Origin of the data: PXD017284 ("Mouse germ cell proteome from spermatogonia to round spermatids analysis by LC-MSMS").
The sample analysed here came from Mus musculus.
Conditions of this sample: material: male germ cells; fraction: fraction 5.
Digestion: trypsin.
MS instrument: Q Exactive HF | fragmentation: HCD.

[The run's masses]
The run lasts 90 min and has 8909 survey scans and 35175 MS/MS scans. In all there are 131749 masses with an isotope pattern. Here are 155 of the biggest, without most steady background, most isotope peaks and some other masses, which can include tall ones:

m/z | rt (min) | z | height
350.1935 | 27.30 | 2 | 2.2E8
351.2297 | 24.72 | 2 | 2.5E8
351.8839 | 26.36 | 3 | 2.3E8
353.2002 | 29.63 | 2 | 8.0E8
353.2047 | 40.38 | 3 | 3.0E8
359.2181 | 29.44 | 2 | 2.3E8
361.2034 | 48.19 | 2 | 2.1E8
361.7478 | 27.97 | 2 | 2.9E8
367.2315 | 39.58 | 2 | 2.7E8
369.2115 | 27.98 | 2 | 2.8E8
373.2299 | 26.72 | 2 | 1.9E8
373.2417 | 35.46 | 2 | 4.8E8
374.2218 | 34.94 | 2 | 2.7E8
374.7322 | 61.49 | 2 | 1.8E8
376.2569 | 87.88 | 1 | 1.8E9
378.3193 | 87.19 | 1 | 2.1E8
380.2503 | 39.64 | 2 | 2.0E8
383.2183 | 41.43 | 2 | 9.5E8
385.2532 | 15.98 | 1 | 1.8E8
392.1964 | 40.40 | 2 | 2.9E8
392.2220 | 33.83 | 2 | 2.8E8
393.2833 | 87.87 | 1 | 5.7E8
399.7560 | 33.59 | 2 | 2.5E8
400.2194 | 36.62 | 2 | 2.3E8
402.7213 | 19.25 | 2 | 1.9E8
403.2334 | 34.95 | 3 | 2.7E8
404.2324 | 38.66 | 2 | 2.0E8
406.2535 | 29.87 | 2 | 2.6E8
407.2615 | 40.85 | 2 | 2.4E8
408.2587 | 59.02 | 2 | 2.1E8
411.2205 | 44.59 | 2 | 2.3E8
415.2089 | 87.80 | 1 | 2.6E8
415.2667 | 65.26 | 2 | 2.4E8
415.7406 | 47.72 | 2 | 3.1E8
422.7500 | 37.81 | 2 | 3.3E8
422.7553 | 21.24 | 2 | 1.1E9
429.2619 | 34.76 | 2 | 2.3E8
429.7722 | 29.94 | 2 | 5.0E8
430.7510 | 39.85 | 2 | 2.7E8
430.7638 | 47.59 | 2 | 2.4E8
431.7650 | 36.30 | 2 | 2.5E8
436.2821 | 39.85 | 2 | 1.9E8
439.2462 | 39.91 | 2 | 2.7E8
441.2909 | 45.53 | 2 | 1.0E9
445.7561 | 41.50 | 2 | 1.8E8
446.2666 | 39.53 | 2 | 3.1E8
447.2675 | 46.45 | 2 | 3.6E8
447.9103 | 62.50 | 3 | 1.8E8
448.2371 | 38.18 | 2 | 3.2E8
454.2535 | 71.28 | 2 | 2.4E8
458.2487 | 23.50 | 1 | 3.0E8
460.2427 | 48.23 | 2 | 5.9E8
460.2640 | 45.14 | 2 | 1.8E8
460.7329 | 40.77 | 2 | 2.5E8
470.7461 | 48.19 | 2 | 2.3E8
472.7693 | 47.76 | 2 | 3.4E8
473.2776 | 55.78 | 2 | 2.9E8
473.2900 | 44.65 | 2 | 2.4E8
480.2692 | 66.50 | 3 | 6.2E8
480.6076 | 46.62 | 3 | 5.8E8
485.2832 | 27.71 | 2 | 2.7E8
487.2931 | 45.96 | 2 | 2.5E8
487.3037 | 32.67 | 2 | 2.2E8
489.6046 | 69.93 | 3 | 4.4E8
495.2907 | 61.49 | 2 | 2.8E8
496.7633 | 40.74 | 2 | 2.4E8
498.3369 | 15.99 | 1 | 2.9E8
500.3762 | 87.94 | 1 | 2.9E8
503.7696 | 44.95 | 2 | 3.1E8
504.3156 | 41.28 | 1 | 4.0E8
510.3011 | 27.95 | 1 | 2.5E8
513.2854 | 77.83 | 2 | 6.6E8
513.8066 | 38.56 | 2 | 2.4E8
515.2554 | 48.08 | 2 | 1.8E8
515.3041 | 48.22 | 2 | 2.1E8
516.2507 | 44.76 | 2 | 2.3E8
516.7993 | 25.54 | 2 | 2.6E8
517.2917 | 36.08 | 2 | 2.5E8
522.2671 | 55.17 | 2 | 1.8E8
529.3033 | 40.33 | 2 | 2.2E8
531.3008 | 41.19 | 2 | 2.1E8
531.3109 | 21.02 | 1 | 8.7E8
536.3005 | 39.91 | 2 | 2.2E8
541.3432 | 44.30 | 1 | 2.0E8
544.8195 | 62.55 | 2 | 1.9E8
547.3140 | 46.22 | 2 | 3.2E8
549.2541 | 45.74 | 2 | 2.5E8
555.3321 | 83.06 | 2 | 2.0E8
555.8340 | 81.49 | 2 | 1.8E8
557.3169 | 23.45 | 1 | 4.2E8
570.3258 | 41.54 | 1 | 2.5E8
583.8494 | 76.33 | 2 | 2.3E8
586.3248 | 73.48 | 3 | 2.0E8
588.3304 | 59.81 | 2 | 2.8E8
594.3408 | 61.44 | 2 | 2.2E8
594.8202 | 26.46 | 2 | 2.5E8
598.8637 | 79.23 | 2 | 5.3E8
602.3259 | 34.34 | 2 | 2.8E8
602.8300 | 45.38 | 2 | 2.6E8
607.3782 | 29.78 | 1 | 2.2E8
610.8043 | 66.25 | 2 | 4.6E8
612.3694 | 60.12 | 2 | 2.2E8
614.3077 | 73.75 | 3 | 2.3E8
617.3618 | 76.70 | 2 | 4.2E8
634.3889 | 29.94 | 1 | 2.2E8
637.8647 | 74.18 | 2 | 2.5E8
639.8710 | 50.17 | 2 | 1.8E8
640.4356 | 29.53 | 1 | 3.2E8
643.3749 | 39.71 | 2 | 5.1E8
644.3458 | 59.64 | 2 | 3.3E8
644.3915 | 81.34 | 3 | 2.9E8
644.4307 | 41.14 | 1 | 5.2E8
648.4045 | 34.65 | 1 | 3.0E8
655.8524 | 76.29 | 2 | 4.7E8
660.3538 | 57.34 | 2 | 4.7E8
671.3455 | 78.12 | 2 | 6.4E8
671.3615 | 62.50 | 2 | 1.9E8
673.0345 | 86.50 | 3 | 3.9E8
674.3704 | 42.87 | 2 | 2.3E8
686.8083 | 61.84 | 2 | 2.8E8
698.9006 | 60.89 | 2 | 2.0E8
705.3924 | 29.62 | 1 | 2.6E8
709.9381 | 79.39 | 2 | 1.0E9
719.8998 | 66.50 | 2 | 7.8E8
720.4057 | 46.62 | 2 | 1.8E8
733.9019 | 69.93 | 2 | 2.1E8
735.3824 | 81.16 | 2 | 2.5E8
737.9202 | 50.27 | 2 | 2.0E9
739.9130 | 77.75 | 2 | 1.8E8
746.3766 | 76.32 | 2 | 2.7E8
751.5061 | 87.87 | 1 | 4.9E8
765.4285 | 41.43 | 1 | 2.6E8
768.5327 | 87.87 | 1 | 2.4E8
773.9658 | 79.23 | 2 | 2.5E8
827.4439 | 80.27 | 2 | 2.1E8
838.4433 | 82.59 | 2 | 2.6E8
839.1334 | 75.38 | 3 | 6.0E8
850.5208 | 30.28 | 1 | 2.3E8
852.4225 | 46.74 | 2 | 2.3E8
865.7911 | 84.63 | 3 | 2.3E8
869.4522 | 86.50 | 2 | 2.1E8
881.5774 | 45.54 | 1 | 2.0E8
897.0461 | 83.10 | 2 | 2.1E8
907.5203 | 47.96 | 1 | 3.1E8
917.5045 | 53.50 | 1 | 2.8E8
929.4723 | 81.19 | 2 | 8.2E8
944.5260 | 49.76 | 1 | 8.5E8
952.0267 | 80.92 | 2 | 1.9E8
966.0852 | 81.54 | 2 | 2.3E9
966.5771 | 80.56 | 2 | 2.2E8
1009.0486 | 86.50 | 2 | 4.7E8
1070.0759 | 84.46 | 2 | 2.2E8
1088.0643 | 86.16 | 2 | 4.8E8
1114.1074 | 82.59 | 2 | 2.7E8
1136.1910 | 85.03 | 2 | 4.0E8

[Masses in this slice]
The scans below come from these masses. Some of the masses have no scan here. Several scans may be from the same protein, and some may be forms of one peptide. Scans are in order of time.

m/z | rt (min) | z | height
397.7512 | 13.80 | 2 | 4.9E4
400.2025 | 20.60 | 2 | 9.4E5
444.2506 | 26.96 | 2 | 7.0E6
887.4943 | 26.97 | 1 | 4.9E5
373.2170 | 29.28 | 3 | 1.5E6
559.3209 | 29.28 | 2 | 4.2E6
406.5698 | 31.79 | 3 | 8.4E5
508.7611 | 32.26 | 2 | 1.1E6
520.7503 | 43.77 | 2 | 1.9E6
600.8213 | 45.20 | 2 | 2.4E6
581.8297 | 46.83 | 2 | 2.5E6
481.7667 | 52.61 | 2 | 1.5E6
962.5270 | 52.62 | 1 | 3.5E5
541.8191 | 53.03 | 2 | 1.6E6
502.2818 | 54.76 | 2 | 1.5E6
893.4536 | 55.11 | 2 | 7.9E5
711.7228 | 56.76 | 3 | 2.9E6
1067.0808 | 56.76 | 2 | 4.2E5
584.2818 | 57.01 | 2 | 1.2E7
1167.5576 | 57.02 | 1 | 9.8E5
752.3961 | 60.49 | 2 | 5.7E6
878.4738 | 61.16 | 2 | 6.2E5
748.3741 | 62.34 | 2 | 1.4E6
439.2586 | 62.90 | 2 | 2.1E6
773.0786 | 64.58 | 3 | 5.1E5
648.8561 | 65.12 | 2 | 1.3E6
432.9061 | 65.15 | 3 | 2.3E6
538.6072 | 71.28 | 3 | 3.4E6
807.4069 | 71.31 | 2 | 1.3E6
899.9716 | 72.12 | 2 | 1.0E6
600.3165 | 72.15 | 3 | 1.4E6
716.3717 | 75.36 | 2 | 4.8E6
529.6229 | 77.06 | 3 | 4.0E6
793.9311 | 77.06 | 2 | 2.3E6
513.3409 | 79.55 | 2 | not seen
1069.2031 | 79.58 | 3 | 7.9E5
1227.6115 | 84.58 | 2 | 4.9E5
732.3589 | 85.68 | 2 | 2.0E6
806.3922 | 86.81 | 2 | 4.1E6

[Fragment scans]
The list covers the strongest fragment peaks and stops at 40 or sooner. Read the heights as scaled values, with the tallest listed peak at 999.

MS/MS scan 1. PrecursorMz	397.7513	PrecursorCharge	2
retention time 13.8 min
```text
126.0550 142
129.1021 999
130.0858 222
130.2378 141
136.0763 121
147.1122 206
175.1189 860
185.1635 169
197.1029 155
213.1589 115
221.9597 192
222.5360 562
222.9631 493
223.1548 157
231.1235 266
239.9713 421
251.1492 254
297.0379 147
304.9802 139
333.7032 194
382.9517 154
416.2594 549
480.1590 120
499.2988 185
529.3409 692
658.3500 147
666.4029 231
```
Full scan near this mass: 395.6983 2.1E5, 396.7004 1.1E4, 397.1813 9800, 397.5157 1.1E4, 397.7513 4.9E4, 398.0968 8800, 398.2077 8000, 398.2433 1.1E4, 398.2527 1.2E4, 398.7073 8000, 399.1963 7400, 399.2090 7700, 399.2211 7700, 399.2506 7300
Rank 1: KHLGLAR
Confidence: 98%
Matched peaks: y1 (175.1189), y5 (529.3409), y4 (416.2594), y6 (666.4029), y6(2+) (333.7032)

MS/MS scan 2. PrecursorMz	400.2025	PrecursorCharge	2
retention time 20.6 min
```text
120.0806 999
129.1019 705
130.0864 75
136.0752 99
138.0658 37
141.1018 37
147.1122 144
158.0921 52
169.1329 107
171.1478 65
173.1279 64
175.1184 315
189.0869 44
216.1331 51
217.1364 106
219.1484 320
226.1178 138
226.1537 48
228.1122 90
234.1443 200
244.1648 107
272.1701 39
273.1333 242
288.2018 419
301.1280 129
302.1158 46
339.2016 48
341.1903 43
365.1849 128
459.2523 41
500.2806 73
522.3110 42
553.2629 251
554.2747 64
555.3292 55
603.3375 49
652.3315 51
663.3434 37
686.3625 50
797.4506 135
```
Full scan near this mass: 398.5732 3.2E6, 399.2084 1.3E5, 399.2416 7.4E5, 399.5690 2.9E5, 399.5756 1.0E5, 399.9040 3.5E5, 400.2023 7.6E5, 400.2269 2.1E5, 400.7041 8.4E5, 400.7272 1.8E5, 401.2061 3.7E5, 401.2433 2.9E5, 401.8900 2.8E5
Rank 1: FVSTMSK
Confidence: 99%
Matched peaks: imm F (120.0806), y1-H2O (129.1019), a2 (219.1484), y5 (553.2629), y2 (234.1443), y1 (147.1122), y3 (365.1849), y1-NH3 (130.0864), y6 (652.3315), y2-H2O (216.1331)

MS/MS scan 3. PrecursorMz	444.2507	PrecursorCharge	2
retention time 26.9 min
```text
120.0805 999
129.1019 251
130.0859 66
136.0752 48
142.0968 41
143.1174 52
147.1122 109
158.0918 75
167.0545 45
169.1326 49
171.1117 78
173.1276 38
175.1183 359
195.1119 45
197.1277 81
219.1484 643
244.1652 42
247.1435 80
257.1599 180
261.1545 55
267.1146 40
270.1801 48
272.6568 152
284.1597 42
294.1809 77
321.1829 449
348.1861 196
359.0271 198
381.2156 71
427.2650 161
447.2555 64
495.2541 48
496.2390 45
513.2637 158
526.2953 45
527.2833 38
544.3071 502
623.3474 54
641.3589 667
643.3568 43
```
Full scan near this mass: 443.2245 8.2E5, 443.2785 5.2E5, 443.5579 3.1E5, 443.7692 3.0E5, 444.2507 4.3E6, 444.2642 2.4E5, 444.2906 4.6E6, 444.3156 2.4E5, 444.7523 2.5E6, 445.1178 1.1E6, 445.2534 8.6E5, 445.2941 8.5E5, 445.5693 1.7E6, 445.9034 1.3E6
Rank 1: FVPPVSNK
Confidence: 99%
Matched peaks: imm F (120.0805), y6 (641.3589), a2 (219.1484), y5 (544.3071), y6(2+) (321.1829), y1-H2O (129.1019), y3 (348.1861), y5(2+) (272.6568), y1 (147.1122), internal-VP (197.1277), b2 (247.1435), internal-VPP (294.1809), y1-NH3 (130.0859), y4 (447.2555), y2 (261.1545), y6-H2O (623.3474), internal-VP-CO (169.1326), internal-PPVSN (495.2541), internal-PP (195.1119), y5-H2O (526.2953), internal-PVS (284.1597), y5-NH3 (527.2833)

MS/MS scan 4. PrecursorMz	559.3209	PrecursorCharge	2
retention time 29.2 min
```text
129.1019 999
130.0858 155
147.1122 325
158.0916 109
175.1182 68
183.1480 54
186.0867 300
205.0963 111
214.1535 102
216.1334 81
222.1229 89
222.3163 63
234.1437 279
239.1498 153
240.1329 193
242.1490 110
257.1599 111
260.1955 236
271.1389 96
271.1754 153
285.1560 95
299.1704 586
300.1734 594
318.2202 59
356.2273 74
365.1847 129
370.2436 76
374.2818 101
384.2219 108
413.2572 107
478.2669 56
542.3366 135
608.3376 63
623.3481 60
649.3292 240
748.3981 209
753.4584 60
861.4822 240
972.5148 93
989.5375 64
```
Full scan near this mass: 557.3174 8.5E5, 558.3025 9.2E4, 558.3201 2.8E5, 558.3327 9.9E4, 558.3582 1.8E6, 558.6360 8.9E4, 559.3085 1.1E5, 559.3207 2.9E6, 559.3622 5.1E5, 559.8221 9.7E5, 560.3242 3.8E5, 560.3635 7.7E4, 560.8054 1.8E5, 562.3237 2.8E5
Rank 1: KQIVGNLMSK
Confidence: 99%
Matched peaks: y1-H2O (129.1019), y1 (147.1122), y2 (234.1437), y6 (649.3292), y8 (861.4822), y7 (748.3981), b2-NH3 (240.1329), y1-NH3 (130.0858), b2-H2O (239.1498), y3 (365.1847), b2 (257.1599), internal-IVGN (384.2219), internal-VGN (271.1389), internal-GNL (285.1560), y9-NH3 (972.5148), y2-H2O (216.1334), b3 (370.2436), y9 (989.5375), b6-NH3 (623.3481), b7 (753.4584), y4 (478.2669)

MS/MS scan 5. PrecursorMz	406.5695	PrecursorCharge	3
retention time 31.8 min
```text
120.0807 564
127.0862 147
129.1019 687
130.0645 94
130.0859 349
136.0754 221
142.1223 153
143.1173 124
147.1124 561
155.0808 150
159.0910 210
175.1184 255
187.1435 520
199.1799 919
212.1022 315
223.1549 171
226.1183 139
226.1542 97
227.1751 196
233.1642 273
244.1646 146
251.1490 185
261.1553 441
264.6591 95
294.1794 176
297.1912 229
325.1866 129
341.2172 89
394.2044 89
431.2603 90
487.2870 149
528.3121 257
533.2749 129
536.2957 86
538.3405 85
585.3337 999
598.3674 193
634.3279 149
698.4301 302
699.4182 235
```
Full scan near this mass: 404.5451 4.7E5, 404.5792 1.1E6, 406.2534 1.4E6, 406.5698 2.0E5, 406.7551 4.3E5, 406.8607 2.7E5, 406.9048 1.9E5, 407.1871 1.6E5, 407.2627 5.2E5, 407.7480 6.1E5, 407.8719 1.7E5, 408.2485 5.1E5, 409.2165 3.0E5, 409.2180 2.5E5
Rank 1: TIQGHGLLGPPK
Confidence: 70%
Next best: FKDRSPILNK (confidence 15%)
The evidence is split between these peptides.
Matched peaks for the leading candidate: y1-H2O (129.1019), y1 (147.1124), a2 (187.1435), y1-NH3 (130.0859), y2 (244.1646), b3-H2O (325.1866), y2-H2O (226.1542), y3 (341.2172), b11(2+) (536.2957)

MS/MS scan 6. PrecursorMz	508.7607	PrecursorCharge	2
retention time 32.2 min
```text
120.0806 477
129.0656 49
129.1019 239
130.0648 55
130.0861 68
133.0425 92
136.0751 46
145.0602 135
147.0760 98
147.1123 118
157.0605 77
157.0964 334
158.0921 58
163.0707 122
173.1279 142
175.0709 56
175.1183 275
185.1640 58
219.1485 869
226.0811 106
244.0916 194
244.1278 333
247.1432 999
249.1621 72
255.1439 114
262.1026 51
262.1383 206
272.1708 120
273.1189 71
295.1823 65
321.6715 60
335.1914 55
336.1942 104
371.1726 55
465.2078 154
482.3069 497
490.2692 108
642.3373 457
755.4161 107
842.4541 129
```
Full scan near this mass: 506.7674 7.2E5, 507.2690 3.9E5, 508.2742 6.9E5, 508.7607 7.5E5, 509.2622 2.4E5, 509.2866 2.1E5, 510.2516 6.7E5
Rank 1: SSSIC(cam)PLPR
Confidence: 99%
Matched peaks: y4 (482.3069), y5 (642.3373), y1 (175.1183), b3-H2O (244.0916), y7 (842.4541), y2 (272.1708), y2-NH3 (255.1439), y6 (755.4161), a2 (147.0760), imm C(cam) (133.0425), b2-H2O (157.0605), y5(2+) (321.6715), y1-NH3 (158.0921), b2 (175.0709), internal-IC(cam)P (371.1726), b3 (262.1026)

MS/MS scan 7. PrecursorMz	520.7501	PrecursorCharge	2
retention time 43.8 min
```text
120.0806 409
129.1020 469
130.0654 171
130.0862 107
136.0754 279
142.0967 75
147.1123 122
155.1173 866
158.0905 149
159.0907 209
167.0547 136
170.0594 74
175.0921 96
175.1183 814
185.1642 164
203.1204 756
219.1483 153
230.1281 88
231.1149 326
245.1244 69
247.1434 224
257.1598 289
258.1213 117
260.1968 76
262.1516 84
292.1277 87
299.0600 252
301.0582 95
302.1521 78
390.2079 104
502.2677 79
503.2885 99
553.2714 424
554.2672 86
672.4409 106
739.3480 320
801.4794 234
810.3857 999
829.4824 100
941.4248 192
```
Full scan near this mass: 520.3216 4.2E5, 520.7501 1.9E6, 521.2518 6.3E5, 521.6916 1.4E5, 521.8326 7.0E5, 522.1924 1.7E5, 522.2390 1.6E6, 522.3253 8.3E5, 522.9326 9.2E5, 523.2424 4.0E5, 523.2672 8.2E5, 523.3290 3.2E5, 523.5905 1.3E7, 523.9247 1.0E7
Rank 1: VMAWYQSR
Confidence: 99%
Matched peaks: y6 (810.3857), y1 (175.1183), a2 (203.1204), y4 (553.2714), b2 (231.1149), y5 (739.3480), imm Y (136.0754), imm W (159.0907), y7 (941.4248), y1-NH3 (158.0905), internal-AW (258.1213), y3 (390.2079), internal-AW-CO (230.1281), internal-YQ (292.1277), y2 (262.1516), b3 (302.1521), y2-NH3 (245.1244)

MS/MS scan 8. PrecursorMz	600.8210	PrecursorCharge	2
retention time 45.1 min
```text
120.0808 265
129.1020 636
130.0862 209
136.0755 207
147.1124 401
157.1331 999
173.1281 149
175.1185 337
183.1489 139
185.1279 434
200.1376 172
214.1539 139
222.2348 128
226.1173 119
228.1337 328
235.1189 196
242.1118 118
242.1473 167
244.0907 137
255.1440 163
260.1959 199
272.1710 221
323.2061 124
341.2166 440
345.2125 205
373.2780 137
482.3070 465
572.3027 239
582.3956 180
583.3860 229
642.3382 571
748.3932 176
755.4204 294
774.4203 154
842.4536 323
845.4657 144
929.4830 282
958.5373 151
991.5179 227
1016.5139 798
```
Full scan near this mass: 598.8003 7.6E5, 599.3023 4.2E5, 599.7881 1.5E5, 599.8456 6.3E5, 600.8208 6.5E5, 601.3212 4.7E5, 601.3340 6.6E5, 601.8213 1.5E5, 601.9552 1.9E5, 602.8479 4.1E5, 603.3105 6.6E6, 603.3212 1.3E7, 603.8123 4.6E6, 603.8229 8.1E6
Relative to scan 6, this peptide measures about 184.12 Da heavier. Recurring here: scan 6's y1, y2, y4, y5, y6 and y7.
Rank 1: ALSSSIC(cam)PLPR
Confidence: 99%
Matched peaks: a2 (157.1331), y9 (1016.5139), y5 (642.3382), y4 (482.3070), b2 (185.1279), y1 (175.1185), y7 (842.4536), y6 (755.4204), y2 (272.1710), y2-NH3 (255.1440)

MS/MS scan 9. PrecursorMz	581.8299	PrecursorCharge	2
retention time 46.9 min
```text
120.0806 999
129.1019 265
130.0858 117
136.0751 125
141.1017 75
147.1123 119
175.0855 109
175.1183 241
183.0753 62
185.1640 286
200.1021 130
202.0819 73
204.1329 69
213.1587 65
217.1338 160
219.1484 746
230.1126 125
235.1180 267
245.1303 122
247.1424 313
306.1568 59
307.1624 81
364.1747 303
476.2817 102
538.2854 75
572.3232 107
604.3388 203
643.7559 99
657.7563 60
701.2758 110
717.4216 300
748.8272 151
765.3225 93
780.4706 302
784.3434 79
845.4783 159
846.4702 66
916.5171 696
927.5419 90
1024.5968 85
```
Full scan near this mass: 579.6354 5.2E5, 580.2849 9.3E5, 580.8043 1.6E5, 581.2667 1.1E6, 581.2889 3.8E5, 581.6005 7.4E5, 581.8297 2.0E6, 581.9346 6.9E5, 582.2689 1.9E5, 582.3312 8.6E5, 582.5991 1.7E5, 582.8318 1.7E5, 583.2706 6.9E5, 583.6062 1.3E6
Rank 1: FVAQLQTSIR
Confidence: 99%
Matched peaks: imm F (120.0806), a2 (219.1484), y8 (916.5171), b2 (247.1424), y6 (717.4216), y1 (175.1183), y5 (604.3388), y7 (845.4783), internal-AQ (200.1021), internal-QT (230.1126), y4 (476.2817)

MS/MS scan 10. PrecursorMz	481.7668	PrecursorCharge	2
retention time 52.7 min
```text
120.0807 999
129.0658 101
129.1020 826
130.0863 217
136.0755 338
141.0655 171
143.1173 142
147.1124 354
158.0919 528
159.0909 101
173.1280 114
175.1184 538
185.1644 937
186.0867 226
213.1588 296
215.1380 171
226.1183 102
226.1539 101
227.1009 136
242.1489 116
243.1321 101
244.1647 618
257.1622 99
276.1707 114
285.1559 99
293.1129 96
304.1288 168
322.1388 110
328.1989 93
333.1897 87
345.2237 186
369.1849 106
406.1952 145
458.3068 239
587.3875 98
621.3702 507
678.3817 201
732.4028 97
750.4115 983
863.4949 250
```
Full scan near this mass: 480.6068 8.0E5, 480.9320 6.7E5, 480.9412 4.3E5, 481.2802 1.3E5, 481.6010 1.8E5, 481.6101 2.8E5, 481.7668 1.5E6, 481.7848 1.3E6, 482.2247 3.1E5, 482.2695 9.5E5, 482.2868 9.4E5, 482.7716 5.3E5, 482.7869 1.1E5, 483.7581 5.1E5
Rank 1: NAVSSFLPK
Confidence: 99%
Matched peaks: imm F (120.0807), y1-H2O (129.1020), y2 (244.1647), a2 (158.0919), y1 (147.1124), b2 (186.0867), y1-NH3 (130.0863), y6 (678.3817), internal-SSF-H2O (304.1288), internal-SSF (322.1388), y2-H2O (226.1539), b3 (285.1559), a3 (257.1622)
Probably mixed in: VLEYLAVR/2 at m/z 481.78, with y1 (175.1184), b2 (213.1588), y3 (345.2237), y4 (458.3068), y5 (621.3702), y6 (750.4115), y7 (863.4949)

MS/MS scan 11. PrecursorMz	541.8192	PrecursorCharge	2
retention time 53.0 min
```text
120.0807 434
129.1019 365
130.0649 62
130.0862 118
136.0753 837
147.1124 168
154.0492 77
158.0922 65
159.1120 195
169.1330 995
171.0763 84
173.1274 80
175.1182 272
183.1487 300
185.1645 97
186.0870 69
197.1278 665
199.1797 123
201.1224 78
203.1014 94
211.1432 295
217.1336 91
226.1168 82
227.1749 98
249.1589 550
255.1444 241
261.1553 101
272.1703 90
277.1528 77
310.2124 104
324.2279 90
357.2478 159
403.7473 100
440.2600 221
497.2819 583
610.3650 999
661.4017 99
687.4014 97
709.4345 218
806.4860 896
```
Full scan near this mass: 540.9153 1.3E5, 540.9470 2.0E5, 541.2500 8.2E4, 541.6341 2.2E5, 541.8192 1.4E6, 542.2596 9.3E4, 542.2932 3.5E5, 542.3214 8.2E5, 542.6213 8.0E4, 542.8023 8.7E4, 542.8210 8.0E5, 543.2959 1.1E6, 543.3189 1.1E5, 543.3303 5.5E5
Rank 1: YIPVLGPAPR
Confidence: 99%
Matched peaks: y6 (610.3650), internal-PV-CO (169.1330), y8 (806.4860), imm Y (136.0753), internal-PV (197.1278), y5 (497.2819), a2 (249.1589), internal-IP-CO (183.1487), internal-IP (211.1432), y1 (175.1182), y2-NH3 (255.1444), y4 (440.2600), y7 (709.4345), internal-IPV (310.2124), y8(2+) (403.7473), y2 (272.1703), internal-GPA (226.1168), b2 (277.1528), y1-NH3 (158.0922)

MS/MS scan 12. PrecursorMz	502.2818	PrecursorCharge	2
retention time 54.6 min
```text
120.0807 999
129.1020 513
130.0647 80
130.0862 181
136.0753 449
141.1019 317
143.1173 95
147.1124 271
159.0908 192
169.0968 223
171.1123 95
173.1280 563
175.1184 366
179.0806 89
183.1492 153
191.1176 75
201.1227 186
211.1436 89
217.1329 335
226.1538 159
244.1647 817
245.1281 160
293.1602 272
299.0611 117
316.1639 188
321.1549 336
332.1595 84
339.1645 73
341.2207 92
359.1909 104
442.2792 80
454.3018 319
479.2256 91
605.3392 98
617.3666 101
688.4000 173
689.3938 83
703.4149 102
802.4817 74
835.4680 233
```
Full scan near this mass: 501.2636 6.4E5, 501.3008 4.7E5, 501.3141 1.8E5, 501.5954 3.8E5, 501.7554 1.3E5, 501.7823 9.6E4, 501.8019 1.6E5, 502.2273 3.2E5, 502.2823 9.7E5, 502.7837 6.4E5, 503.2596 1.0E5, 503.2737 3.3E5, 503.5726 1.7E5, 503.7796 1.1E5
Rank 1: APFAYPLPK
Confidence: 99%
Matched peaks: imm F (120.0807), y2 (244.1647), y1-H2O (129.1020), imm Y (136.0753), internal-PF-CO (217.1329), y4 (454.3018), a2 (141.1019), y1 (147.1124), y7 (835.4680), b2 (169.0968), b3 (316.1639), y1-NH3 (130.0862), y6 (688.4000), internal-PF (245.1281), y2-H2O (226.1538), internal-PL-CO (183.1492), y5 (617.3666), internal-PFAY (479.2256), internal-PL (211.1436), internal-AYP (332.1595)

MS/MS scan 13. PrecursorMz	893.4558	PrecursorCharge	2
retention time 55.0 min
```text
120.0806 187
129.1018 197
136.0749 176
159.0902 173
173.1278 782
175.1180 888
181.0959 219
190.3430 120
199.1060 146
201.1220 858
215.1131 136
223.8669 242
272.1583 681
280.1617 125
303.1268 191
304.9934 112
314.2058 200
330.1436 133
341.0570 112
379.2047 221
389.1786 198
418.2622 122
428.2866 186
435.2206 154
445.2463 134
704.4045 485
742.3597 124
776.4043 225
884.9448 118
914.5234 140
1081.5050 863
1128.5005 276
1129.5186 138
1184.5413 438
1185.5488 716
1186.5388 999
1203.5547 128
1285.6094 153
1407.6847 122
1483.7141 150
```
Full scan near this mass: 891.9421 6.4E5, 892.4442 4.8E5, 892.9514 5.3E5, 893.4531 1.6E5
Rank 1: SLAYLRPYQGQEFGR via the M+1 peak
Confidence: 85%
Matched peaks: y1 (175.1180), y9 (1081.5050), b2 (201.1220), a2 (173.1278), b3 (272.1583), b6 (704.4045), y3 (379.2047), internal-PYQ (389.1786), imm F (120.0806), imm Y (136.0749), b4 (435.2206), y2-NH3 (215.1131)

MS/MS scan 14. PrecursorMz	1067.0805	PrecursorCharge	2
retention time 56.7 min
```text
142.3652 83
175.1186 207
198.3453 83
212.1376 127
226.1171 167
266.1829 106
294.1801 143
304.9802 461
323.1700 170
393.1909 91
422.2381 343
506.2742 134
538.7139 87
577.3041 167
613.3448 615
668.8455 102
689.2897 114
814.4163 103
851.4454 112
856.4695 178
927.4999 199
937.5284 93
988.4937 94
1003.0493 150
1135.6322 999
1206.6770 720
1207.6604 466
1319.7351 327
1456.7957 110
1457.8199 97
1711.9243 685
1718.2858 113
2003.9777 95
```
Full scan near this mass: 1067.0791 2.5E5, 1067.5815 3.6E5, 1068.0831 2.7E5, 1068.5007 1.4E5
Rank 1: AGPPVPASHIAPTPVQPPMIR
Confidence: 99%
Matched peaks: y10 (1135.6322), y11 (1206.6770), y16 (1711.9243), y5 (613.3448), b5 (422.2381), y12 (1319.7351), y1 (175.1186), b10 (927.4999), y16(2+) (856.4695), b4 (323.1700), b3 (226.1171), internal-PASHIA (577.3041), y19(2+) (1003.0493), internal-PPV (294.1801), y13 (1456.7957), b9 (814.4163), y8 (937.5284)

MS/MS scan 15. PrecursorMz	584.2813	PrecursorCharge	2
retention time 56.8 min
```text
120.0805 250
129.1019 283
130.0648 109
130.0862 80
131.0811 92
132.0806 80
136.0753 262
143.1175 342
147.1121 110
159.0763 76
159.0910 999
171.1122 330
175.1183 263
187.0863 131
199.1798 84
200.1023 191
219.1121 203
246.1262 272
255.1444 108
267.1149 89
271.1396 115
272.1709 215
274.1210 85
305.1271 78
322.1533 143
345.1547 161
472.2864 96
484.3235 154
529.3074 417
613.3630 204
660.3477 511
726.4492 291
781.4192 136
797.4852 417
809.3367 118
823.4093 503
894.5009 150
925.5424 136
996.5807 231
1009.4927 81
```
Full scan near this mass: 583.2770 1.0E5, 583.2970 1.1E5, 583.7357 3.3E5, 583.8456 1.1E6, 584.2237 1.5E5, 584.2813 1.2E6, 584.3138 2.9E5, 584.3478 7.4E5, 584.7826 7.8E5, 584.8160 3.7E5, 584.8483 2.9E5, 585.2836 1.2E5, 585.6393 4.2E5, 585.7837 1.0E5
Rank 1: SAWYMGPVTR
Confidence: 99%
Matched peaks: imm W (159.0910), y6 (660.3477), y7 (823.4093), y5 (529.3074), y1 (175.1183), imm Y (136.0753), b3 (345.1547), y4 (472.2864), a2 (131.0811), y8 (1009.4927), b2 (159.0763)
Probably mixed in: AVAQALEVIPR/2 at m/z 583.85, with b2 (171.1122), y2 (272.1709), y4 (484.3235), y5 (613.3630), y6 (726.4492), y7 (797.4852), y8 (925.5424), y9 (996.5807)

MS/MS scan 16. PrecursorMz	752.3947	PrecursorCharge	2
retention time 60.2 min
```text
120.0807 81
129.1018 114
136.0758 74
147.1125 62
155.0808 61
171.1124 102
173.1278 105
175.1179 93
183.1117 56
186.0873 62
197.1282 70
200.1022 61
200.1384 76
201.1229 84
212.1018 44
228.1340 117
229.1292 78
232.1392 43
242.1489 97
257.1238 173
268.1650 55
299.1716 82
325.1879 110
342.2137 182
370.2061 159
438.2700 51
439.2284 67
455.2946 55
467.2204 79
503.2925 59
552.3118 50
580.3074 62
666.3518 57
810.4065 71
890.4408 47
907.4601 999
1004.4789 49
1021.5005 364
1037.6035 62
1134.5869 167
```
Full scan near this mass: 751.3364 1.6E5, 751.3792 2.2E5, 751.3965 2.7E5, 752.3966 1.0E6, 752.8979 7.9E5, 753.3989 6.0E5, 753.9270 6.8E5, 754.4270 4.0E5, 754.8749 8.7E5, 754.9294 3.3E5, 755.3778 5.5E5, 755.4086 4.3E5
Rank 1: QLGAISQGM(ox)SVQLR
Confidence: 90%
Matched peaks: y9 (1021.5005), a4 (342.2137), y10 (1134.5869), b4 (370.2061), b2 (242.1489), y1 (175.1179), b3 (299.1716), b6-H2O (552.3118), y9-NH3 (1004.4789)

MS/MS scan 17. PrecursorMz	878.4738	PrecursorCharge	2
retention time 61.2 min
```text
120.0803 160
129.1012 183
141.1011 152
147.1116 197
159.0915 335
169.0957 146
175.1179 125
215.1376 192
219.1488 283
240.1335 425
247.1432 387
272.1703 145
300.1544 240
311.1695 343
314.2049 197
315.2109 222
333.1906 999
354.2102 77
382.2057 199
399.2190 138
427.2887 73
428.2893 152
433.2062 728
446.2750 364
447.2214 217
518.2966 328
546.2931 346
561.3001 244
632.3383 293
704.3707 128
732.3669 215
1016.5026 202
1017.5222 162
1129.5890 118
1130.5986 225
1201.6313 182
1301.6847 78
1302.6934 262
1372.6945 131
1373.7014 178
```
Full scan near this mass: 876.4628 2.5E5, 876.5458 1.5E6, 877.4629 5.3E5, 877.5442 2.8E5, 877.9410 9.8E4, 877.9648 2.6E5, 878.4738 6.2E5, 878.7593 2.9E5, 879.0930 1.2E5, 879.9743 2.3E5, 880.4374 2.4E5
Rank 1: APAAAATALSSSIC(cam)PLPR via the M+2 peak
Confidence: 90%
Matched peaks: b3 (240.1335), b4 (311.1695), y12 iso1 (1302.6934), y10 iso1 (1130.5986), y9 (1016.5026), b5 (382.2057), a2 (141.1011), b2 (169.0957), y2 (272.1703), y1 (175.1179), y10 (1129.5890), y12 (1301.6847), a5 (354.2102)

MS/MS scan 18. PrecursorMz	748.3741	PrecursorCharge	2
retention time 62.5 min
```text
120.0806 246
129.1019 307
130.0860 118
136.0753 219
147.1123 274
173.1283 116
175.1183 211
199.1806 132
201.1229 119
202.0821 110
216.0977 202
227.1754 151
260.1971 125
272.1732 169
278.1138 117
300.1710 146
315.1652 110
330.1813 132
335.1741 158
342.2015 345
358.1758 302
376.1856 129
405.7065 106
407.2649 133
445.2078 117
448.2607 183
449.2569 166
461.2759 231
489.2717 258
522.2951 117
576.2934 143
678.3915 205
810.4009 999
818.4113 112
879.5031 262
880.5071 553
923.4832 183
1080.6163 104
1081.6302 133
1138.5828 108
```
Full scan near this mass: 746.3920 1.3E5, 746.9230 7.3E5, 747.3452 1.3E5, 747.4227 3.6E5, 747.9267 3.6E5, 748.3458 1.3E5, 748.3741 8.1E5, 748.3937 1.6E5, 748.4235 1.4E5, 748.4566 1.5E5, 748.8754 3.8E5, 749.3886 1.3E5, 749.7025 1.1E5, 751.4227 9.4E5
Rank 1: (pyro)-QFVSQLPHMQAAR
Confidence: 99%
Matched peaks: y7 (810.4009), b3 (358.1758), imm F (120.0806), y1 (175.1183), y8 (923.4832), y3-NH3 (300.1710), y5 (576.2934), a3 (330.1813), b4 (445.2078), internal-VSQ (315.1652), y10 (1138.5828), y7(2+) (405.7065)

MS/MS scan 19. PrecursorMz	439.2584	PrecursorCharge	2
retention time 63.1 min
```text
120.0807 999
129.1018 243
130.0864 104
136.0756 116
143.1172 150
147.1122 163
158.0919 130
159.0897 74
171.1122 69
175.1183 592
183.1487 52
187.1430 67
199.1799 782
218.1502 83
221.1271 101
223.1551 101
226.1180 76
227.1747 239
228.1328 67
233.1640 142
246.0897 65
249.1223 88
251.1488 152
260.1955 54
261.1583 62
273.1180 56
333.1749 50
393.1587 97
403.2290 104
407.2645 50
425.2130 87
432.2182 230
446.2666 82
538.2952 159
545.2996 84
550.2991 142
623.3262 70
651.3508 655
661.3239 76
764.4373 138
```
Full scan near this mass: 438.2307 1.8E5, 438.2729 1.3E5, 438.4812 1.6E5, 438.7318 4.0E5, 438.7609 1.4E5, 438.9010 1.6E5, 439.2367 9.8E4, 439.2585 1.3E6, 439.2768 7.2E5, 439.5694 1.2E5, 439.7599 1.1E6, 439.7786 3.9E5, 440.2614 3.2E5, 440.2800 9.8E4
Rank 1: LLTFLDR
Confidence: 99%
Matched peaks: imm F (120.0807), a2 (199.1799), y5 (651.3508), y1 (175.1183), b2 (227.1747), y4 (550.2991), internal-FL-CO (233.1640), y6 (764.4373), y1-NH3 (158.0919), y3 (403.2290), internal-TF-CO (221.1271), internal-TF (249.1223), internal-FL (261.1583), y2-NH3 (273.1180)

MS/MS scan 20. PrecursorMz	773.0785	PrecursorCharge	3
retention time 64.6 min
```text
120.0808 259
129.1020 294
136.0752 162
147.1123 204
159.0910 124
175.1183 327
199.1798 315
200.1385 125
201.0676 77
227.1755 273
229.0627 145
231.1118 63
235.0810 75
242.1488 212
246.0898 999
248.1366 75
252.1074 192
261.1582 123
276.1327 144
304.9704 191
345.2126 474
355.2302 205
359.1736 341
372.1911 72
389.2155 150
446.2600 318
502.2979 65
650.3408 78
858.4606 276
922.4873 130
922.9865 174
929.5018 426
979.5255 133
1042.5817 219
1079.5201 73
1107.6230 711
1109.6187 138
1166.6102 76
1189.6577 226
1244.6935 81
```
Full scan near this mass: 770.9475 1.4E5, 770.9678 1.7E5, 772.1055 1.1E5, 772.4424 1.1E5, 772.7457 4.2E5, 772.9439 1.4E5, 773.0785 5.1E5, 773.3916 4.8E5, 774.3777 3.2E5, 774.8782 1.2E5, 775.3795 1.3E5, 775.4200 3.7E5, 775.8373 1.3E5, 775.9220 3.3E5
Rank 1: MNILSSQSPLHPSTLNAVIHR via the M+2 peak
Confidence: 90%
Matched peaks: b2 (246.0898), y10 (1107.6230), b3 (359.1736), y1 (175.1183), y17(2+) iso1 (922.9865), b2-NH3 (229.0627), y17(2+) (922.4873)

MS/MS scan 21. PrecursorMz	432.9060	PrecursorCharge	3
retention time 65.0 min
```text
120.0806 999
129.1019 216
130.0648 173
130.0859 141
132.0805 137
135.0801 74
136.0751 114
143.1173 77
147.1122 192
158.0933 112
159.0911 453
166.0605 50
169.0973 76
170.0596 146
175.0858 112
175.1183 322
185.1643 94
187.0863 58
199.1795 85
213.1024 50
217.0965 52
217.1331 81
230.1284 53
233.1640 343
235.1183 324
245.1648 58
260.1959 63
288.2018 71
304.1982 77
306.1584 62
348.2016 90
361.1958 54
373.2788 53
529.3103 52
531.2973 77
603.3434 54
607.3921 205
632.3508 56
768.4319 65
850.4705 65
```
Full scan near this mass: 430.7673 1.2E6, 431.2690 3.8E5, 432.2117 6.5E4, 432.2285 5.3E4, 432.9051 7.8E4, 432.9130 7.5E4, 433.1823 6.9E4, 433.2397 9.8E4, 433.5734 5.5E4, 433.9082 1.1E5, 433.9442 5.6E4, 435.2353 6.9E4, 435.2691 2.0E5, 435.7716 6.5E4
Rank 1: LFWAGDPHLIK
Confidence: 99%
Matched peaks: imm F (120.0806), imm W (159.0911), a2 (233.1640), internal-PH (235.1183), y1-H2O (129.1019), y5 (607.3921), y1 (147.1122), y1-NH3 (130.0859), internal-PHL (348.2016), y5(2+) (304.1982), y8 (850.4705), y2 (260.1959), y3 (373.2788)

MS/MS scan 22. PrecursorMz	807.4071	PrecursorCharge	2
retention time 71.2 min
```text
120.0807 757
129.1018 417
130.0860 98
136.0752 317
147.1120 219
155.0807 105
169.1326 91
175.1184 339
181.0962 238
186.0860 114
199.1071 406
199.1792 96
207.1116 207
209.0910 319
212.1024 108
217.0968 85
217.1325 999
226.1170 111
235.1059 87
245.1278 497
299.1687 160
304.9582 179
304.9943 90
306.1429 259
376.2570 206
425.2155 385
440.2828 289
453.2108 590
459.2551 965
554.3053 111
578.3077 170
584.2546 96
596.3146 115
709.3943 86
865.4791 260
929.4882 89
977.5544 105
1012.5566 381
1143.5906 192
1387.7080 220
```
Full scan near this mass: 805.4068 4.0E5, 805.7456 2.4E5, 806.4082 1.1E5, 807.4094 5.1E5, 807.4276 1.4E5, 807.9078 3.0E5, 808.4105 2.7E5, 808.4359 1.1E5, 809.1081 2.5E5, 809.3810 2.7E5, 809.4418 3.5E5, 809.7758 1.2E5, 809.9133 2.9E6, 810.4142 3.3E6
Rank 1: EPPFMFGVLHPNTK
Confidence: 99%
Matched peaks: internal-PF-CO (217.1325), y4 (459.2551), imm F (120.0807), b4-H2O (453.2108), internal-PF (245.1278), y1-H2O (129.1018), a2 (199.1071), y9 (1012.5566), b2-H2O (209.0910), y8 (865.4791), b3-H2O (306.1429), y12 (1387.7080), y1 (147.1120), y10 (1143.5906), y5-H2O (578.3077), y5 (596.3146), internal-PN (212.1024), y1-NH3 (130.0860), b5-H2O (584.2546), y6 (709.3943)

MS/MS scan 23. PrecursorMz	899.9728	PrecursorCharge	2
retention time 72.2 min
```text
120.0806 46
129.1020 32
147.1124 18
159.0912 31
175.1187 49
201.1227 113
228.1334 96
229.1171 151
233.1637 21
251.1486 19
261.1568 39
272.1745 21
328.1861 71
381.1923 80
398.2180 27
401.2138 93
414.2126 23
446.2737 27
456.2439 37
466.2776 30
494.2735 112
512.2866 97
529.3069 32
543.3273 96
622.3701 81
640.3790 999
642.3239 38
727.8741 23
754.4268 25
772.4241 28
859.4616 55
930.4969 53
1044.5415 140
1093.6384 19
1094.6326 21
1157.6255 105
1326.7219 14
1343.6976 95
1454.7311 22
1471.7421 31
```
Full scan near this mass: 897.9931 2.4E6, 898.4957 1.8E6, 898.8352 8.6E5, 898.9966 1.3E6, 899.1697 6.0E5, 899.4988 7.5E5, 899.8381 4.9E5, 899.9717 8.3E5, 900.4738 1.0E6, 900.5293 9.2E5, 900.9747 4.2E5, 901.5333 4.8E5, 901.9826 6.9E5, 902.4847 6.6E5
Rank 1: DIVQWLNASSGVKPER
Confidence: 99%
Matched peaks: b2 (229.1171), y10 (1044.5415), a2 (201.1227), y11 (1157.6255), y4-NH3 (512.2866), internal-VQ (228.1334), y12 (1343.6976), y3 (401.2138), b3 (328.1861), y8 (859.4616), y9 (930.4969), y1 (175.1187), b5 (642.3239), b4 (456.2439), y4 (529.3069), imm W (159.0912), y7 (772.4241), internal-VQW (414.2126), y13-NH3(2+) (727.8741), y13-NH3 (1454.7311)

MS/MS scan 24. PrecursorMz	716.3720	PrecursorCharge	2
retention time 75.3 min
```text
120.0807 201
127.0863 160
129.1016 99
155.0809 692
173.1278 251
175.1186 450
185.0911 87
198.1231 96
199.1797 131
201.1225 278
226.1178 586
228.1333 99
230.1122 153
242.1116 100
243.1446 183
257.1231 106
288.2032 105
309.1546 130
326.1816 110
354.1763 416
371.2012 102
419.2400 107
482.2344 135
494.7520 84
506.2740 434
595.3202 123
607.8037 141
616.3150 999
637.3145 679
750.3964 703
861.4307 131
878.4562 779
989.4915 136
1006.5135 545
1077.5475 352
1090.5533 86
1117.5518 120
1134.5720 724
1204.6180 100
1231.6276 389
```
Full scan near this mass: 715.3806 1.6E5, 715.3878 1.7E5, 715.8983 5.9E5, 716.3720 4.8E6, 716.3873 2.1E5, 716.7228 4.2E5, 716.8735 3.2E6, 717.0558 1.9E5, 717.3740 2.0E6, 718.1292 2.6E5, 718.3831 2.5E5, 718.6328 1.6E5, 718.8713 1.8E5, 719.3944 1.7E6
Rank 1: LSPGAQQLMSMIR
Confidence: 99%
Matched peaks: y11(2+) (616.3150), y7 (878.4562), y10 (1134.5720), y6 (750.3964), internal-PG (155.0809), y5 (637.3145), internal-PGA (226.1178), y8 (1006.5135), y1 (175.1186), y4 (506.2740), internal-PGAQ (354.1763), y11 (1231.6276), y9 (1077.5475), b2 (201.1225), a2 (173.1278), internal-PG-CO (127.0863), y11-NH3(2+) (607.8037), y8-NH3 (989.4915), internal-PGAQQ (482.2344), y7-NH3 (861.4307), internal-PGAQQL (595.3202), y10-NH3 (1117.5518), y3 (419.2400), internal-QQ (257.1231), y2 (288.2032), internal-SPG (242.1116), internal-SP (185.0911), y8-H2O(2+) (494.7520)

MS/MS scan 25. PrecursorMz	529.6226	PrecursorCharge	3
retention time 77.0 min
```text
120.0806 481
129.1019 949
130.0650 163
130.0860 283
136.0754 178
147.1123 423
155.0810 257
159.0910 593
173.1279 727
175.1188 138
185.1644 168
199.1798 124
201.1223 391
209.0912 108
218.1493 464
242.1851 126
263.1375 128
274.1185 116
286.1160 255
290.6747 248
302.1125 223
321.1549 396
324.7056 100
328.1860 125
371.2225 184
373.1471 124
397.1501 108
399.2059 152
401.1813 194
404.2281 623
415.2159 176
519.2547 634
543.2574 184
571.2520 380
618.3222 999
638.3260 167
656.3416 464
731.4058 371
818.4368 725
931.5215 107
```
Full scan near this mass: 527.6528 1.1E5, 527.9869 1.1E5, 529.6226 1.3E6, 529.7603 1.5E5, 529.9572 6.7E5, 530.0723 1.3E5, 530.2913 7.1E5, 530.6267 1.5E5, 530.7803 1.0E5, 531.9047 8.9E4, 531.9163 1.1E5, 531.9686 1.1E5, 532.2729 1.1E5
Rank 1: LKEPGMLSLVDWAK
Confidence: 99%
Matched peaks: y5 (618.3222), y1-H2O (129.1019), y7 (818.4368), y4 (519.2547), y3 (404.2281), imm W (159.0910), y2 (218.1493), b6 (656.3416), y1 (147.1123), y2-NH3 (201.1223), y6 (731.4058), y1-NH3 (130.0860), internal-PG (155.0810), internal-DW (302.1125), internal-VDW (401.1813), internal-SLVD (415.2159), b6-H2O (638.3260), internal-PGML (399.2059), b2 (242.1851), internal-LVD (328.1860), internal-DWA (373.1471), internal-DW-CO (274.1185), y8 (931.5215)

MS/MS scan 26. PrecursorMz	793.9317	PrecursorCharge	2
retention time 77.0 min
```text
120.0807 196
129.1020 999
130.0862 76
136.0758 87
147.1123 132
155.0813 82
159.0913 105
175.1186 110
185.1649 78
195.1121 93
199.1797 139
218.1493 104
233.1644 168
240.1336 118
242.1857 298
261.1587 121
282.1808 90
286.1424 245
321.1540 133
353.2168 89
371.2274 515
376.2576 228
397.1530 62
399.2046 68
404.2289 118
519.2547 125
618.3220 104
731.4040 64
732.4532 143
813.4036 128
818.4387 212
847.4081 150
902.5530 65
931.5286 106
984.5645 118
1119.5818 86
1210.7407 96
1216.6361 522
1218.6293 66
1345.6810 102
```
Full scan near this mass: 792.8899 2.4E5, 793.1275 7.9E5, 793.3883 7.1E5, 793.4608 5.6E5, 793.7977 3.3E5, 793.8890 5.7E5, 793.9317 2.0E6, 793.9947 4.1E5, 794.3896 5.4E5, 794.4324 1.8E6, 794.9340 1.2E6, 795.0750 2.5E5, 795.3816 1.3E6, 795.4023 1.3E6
Same neutral mass as scan 25, in a different charge state and at about the same time. Recurring here: scan 25's y1, y2, y3, y4, y5, y6, y7 and y8.
Rank 1: LKEPGMLSLVDWAK
Confidence: 99%
Matched peaks: y1-H2O (129.1020), y11 (1216.6361), b3 (371.2274), b2 (242.1857), y7 (818.4387), y1 (147.1123), y4 (519.2547), y3 (404.2289), y8 (931.5286), imm W (159.0913), y5 (618.3220), y2 (218.1493), y12 (1345.6810), b3-H2O (353.2168), y10 (1119.5818), internal-PG (155.0813), y1-NH3 (130.0862), internal-PGML (399.2046), y6 (731.4040)

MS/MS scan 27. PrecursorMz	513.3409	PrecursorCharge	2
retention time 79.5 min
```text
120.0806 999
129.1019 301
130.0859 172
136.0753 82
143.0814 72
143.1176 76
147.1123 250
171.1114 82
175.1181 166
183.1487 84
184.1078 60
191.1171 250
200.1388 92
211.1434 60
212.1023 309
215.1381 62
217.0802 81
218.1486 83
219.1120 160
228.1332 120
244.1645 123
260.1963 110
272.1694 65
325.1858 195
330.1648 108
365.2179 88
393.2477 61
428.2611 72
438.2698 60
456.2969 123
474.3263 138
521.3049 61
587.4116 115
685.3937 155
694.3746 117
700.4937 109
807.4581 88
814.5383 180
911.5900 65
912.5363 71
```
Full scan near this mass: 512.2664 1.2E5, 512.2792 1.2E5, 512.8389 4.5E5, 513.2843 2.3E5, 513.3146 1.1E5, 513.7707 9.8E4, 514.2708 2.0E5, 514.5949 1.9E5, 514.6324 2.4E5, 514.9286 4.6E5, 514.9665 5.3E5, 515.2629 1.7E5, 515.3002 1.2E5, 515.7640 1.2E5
Rank 1: IPNIITLLK via the M+1 peak
Confidence: 99%
Matched peaks: y1-H2O (129.1019), y1 (147.1123), b3 (325.1858), y7 (814.5383), y1-NH3 (130.0859), y4 (474.3263), y8(2+) (456.2969), y5 (587.4116), y2 (260.1963), y6 (700.4937), a2 (183.1487), y8 (911.5900), b2 (211.1434), b4 (438.2698)

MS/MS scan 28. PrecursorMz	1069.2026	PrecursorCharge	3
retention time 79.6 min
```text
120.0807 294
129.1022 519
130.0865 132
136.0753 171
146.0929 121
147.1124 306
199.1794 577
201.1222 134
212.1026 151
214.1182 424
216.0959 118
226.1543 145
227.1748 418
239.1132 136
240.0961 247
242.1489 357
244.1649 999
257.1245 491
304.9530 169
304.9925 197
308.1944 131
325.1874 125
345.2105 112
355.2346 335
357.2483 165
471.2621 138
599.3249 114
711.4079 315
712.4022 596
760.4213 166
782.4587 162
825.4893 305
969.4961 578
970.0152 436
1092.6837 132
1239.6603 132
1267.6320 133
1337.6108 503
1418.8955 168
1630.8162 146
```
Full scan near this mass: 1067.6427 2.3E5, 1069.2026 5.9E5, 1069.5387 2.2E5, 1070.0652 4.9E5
Rank 1: LLQQTSGADWLNDTHWVQHTITNLSTPK via the M+1 peak
Confidence: 90%
Matched peaks: y2 (244.1649), a2 (199.1794), y1-H2O (129.1022), b2 (227.1748), b3 (355.2346), y1 (147.1124), y7 (760.4213), y2-H2O (226.1543), y22(2+) (1267.6320), y1-NH3 (130.0865), y11 (1239.6603), internal-SGA (216.0959), y3 (345.2105)

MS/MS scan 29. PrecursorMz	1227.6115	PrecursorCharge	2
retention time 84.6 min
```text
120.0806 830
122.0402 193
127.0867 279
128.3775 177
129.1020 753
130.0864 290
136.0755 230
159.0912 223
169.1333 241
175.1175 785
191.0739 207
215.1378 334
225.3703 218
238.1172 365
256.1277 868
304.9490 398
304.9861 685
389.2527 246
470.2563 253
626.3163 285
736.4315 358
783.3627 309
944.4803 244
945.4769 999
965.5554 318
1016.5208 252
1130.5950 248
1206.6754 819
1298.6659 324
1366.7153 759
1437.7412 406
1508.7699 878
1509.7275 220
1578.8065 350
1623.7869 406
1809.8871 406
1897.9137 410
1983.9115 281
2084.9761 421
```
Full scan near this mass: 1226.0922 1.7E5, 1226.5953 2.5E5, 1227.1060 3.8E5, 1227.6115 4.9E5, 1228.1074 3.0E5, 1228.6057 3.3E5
Rank 1: GPTLTSSWDAAC(cam)GALTQSLFLTR via the M+1 peak
Confidence: 99%
Matched peaks: y14 (1508.7699), b3 (256.1277), imm F (120.0806), y11 (1206.6754), y1 (175.1175), y12 (1366.7153), y19 (2084.9761), y16 (1809.8871), y13 (1437.7412), y15 (1623.7869), b3-H2O (238.1172), y6 (736.4315), internal-TL (215.1378), b7-H2O (626.3163), y18 (1983.9115), a2 (127.0867), b5 (470.2563), y3 (389.2527), imm W (159.0912)

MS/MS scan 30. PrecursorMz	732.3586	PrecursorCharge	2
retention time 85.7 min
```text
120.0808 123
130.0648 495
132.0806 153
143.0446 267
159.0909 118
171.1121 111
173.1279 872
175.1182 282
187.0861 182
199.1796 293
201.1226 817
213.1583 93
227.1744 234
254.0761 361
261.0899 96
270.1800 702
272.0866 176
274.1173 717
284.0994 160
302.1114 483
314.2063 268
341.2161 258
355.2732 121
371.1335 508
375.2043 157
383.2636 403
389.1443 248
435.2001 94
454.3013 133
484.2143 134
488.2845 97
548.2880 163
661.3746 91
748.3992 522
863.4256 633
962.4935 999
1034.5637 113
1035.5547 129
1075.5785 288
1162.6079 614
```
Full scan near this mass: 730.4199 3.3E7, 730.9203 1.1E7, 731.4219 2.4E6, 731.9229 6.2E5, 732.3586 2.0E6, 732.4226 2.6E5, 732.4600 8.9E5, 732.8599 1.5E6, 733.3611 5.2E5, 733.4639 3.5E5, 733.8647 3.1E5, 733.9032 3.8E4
Rank 1: DWSIVDSILMER
Confidence: 99%
Matched peaks: y8 (962.4935), internal-SI-CO (173.1279), internal-SI (201.1226), a2 (274.1173), y7 (863.4256), y10 (1162.6079), y6 (748.3992), b3-H2O (371.1335), b2 (302.1114), internal-IL-CO (199.1796), y9 (1075.5785), y1 (175.1182), internal-SIL (314.2063), b3 (389.1443), internal-IL (227.1744), y4 (548.2880), b2-H2O (284.0994), b4-H2O (484.2143), imm W (159.0909), internal-ME (261.0899), y3 (435.2001), internal-IV (213.1583)

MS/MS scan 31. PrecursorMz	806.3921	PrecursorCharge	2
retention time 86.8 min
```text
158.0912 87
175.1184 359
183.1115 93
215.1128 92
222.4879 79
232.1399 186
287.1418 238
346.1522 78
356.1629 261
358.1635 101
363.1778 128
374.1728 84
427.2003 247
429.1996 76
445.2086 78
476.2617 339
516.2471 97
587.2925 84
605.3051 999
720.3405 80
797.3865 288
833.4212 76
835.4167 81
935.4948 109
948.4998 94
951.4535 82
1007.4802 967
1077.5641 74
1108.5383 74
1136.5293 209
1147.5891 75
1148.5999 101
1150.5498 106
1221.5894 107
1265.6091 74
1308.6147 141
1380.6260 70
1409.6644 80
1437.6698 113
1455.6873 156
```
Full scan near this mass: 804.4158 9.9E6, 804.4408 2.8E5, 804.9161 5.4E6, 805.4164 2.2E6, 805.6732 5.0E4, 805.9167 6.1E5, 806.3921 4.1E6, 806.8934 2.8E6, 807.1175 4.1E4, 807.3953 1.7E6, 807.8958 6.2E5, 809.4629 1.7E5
Rank 1: no reliable match

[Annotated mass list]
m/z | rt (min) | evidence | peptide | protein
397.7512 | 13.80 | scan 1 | KHLGLAR | Setd1a
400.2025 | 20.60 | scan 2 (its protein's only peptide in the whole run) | FVSTMSK | Pick1 (rests on one peptide)
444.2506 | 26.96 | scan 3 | FVPPVSNK | Fignl1
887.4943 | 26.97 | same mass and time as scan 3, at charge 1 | FVPPVSNK | Fignl1
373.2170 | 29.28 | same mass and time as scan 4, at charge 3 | KQIVGNLMSK | Fignl1
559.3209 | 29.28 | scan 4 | KQIVGNLMSK | Fignl1
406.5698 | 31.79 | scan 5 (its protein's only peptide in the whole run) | TIQGHGLLGPPK (uncertain) | Zfp362, if the peptide is right (rests on one peptide)
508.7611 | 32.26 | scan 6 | SSSIC(cam)PLPR | Dmrtb1
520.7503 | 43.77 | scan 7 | VMAWYQSR | Nbas
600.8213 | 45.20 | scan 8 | ALSSSIC(cam)PLPR | Dmrtb1
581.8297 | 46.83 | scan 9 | FVAQLQTSIR | Pmf1
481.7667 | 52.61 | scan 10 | NAVSSFLPK | Paat
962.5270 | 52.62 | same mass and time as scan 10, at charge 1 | NAVSSFLPK | Paat
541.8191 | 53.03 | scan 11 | YIPVLGPAPR | Nol10
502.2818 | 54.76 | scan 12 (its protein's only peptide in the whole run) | APFAYPLPK | Ist1 (rests on one peptide)
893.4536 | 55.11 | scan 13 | SLAYLRPYQGQEFGR via the M+1 peak | Nbas
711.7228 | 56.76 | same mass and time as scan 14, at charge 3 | AGPPVPASHIAPTPVQPPMIR | Arid1a
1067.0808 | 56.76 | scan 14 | AGPPVPASHIAPTPVQPPMIR | Arid1a
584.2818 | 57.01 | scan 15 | SAWYMGPVTR | Crkl
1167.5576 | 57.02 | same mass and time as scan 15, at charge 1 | SAWYMGPVTR | Crkl
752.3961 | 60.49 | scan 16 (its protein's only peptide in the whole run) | QLGAISQGM(ox)SVQLR | Ncor2 (rests on one peptide)
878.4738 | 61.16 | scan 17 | APAAAATALSSSIC(cam)PLPR via the M+2 peak | Dmrtb1
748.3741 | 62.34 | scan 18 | (pyro)-QFVSQLPHMQAAR | Vps33a
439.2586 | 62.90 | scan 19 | LLTFLDR | Nbas
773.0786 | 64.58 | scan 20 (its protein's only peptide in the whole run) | MNILSSQSPLHPSTLNAVIHR via the M+2 peak | Grb10 (rests on one peptide)
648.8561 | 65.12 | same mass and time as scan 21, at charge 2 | LFWAGDPHLIK | Nbas
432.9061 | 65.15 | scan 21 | LFWAGDPHLIK | Nbas
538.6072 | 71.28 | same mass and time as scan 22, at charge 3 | EPPFMFGVLHPNTK | Apmap
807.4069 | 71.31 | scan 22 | EPPFMFGVLHPNTK | Apmap
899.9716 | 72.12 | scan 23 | DIVQWLNASSGVKPER | Rictor
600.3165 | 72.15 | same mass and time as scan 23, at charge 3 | DIVQWLNASSGVKPER | Rictor
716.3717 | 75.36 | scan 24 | LSPGAQQLMSMIR | Paat
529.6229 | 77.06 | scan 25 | LKEPGMLSLVDWAK | Setd1a
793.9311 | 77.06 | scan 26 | LKEPGMLSLVDWAK | Setd1a
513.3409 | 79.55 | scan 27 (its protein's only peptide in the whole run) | IPNIITLLK via the M+1 peak | Znf518a (rests on one peptide)
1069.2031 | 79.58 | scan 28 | LLQQTSGADWLNDTHWVQHTITNLSTPK via the M+1 peak | Setd1a
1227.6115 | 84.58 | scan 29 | GPTLTSSWDAAC(cam)GALTQSLFLTR via the M+1 peak | Paat
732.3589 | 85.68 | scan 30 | DWSIVDSILMER | Rbm25
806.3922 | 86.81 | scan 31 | unassigned | -

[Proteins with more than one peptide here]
- Scans 1, 25, 26 and 28: 3 peptides of Histone-lysine N-methyltransferase SETD1A (Setd1a, E9PYH6). These scans cover residues 133-139, 870-883 and 1459-1486 of its 1716 residues.
- Scans 3 and 4: 2 peptides of Fidgetin-like protein 1 (Fignl1, Q8BPY9). These scans cover residues 349-356 and 583-592 of its 683 residues.
- Scans 6, 8 and 17: 3 peptides of Doublesex- and mab-3-related transcription factor B1 (Dmrtb1, A2A9I7). These scans cover residues 75-92 of its 359 residues.
- Scans 7, 13, 19 and 21: 4 peptides of Neuroblastoma amplified sequence (Nbas, E9Q411). These scans cover residues 687-693, 841-848, 1438-1452 and 1839-1849 of its 2356 residues.
- Scans 10, 24 and 29: 3 peptides of ATPase PAAT (Paat, Q9D2Q3). These scans cover residues 13-35, 200-212 and 309-317 of its 444 residues.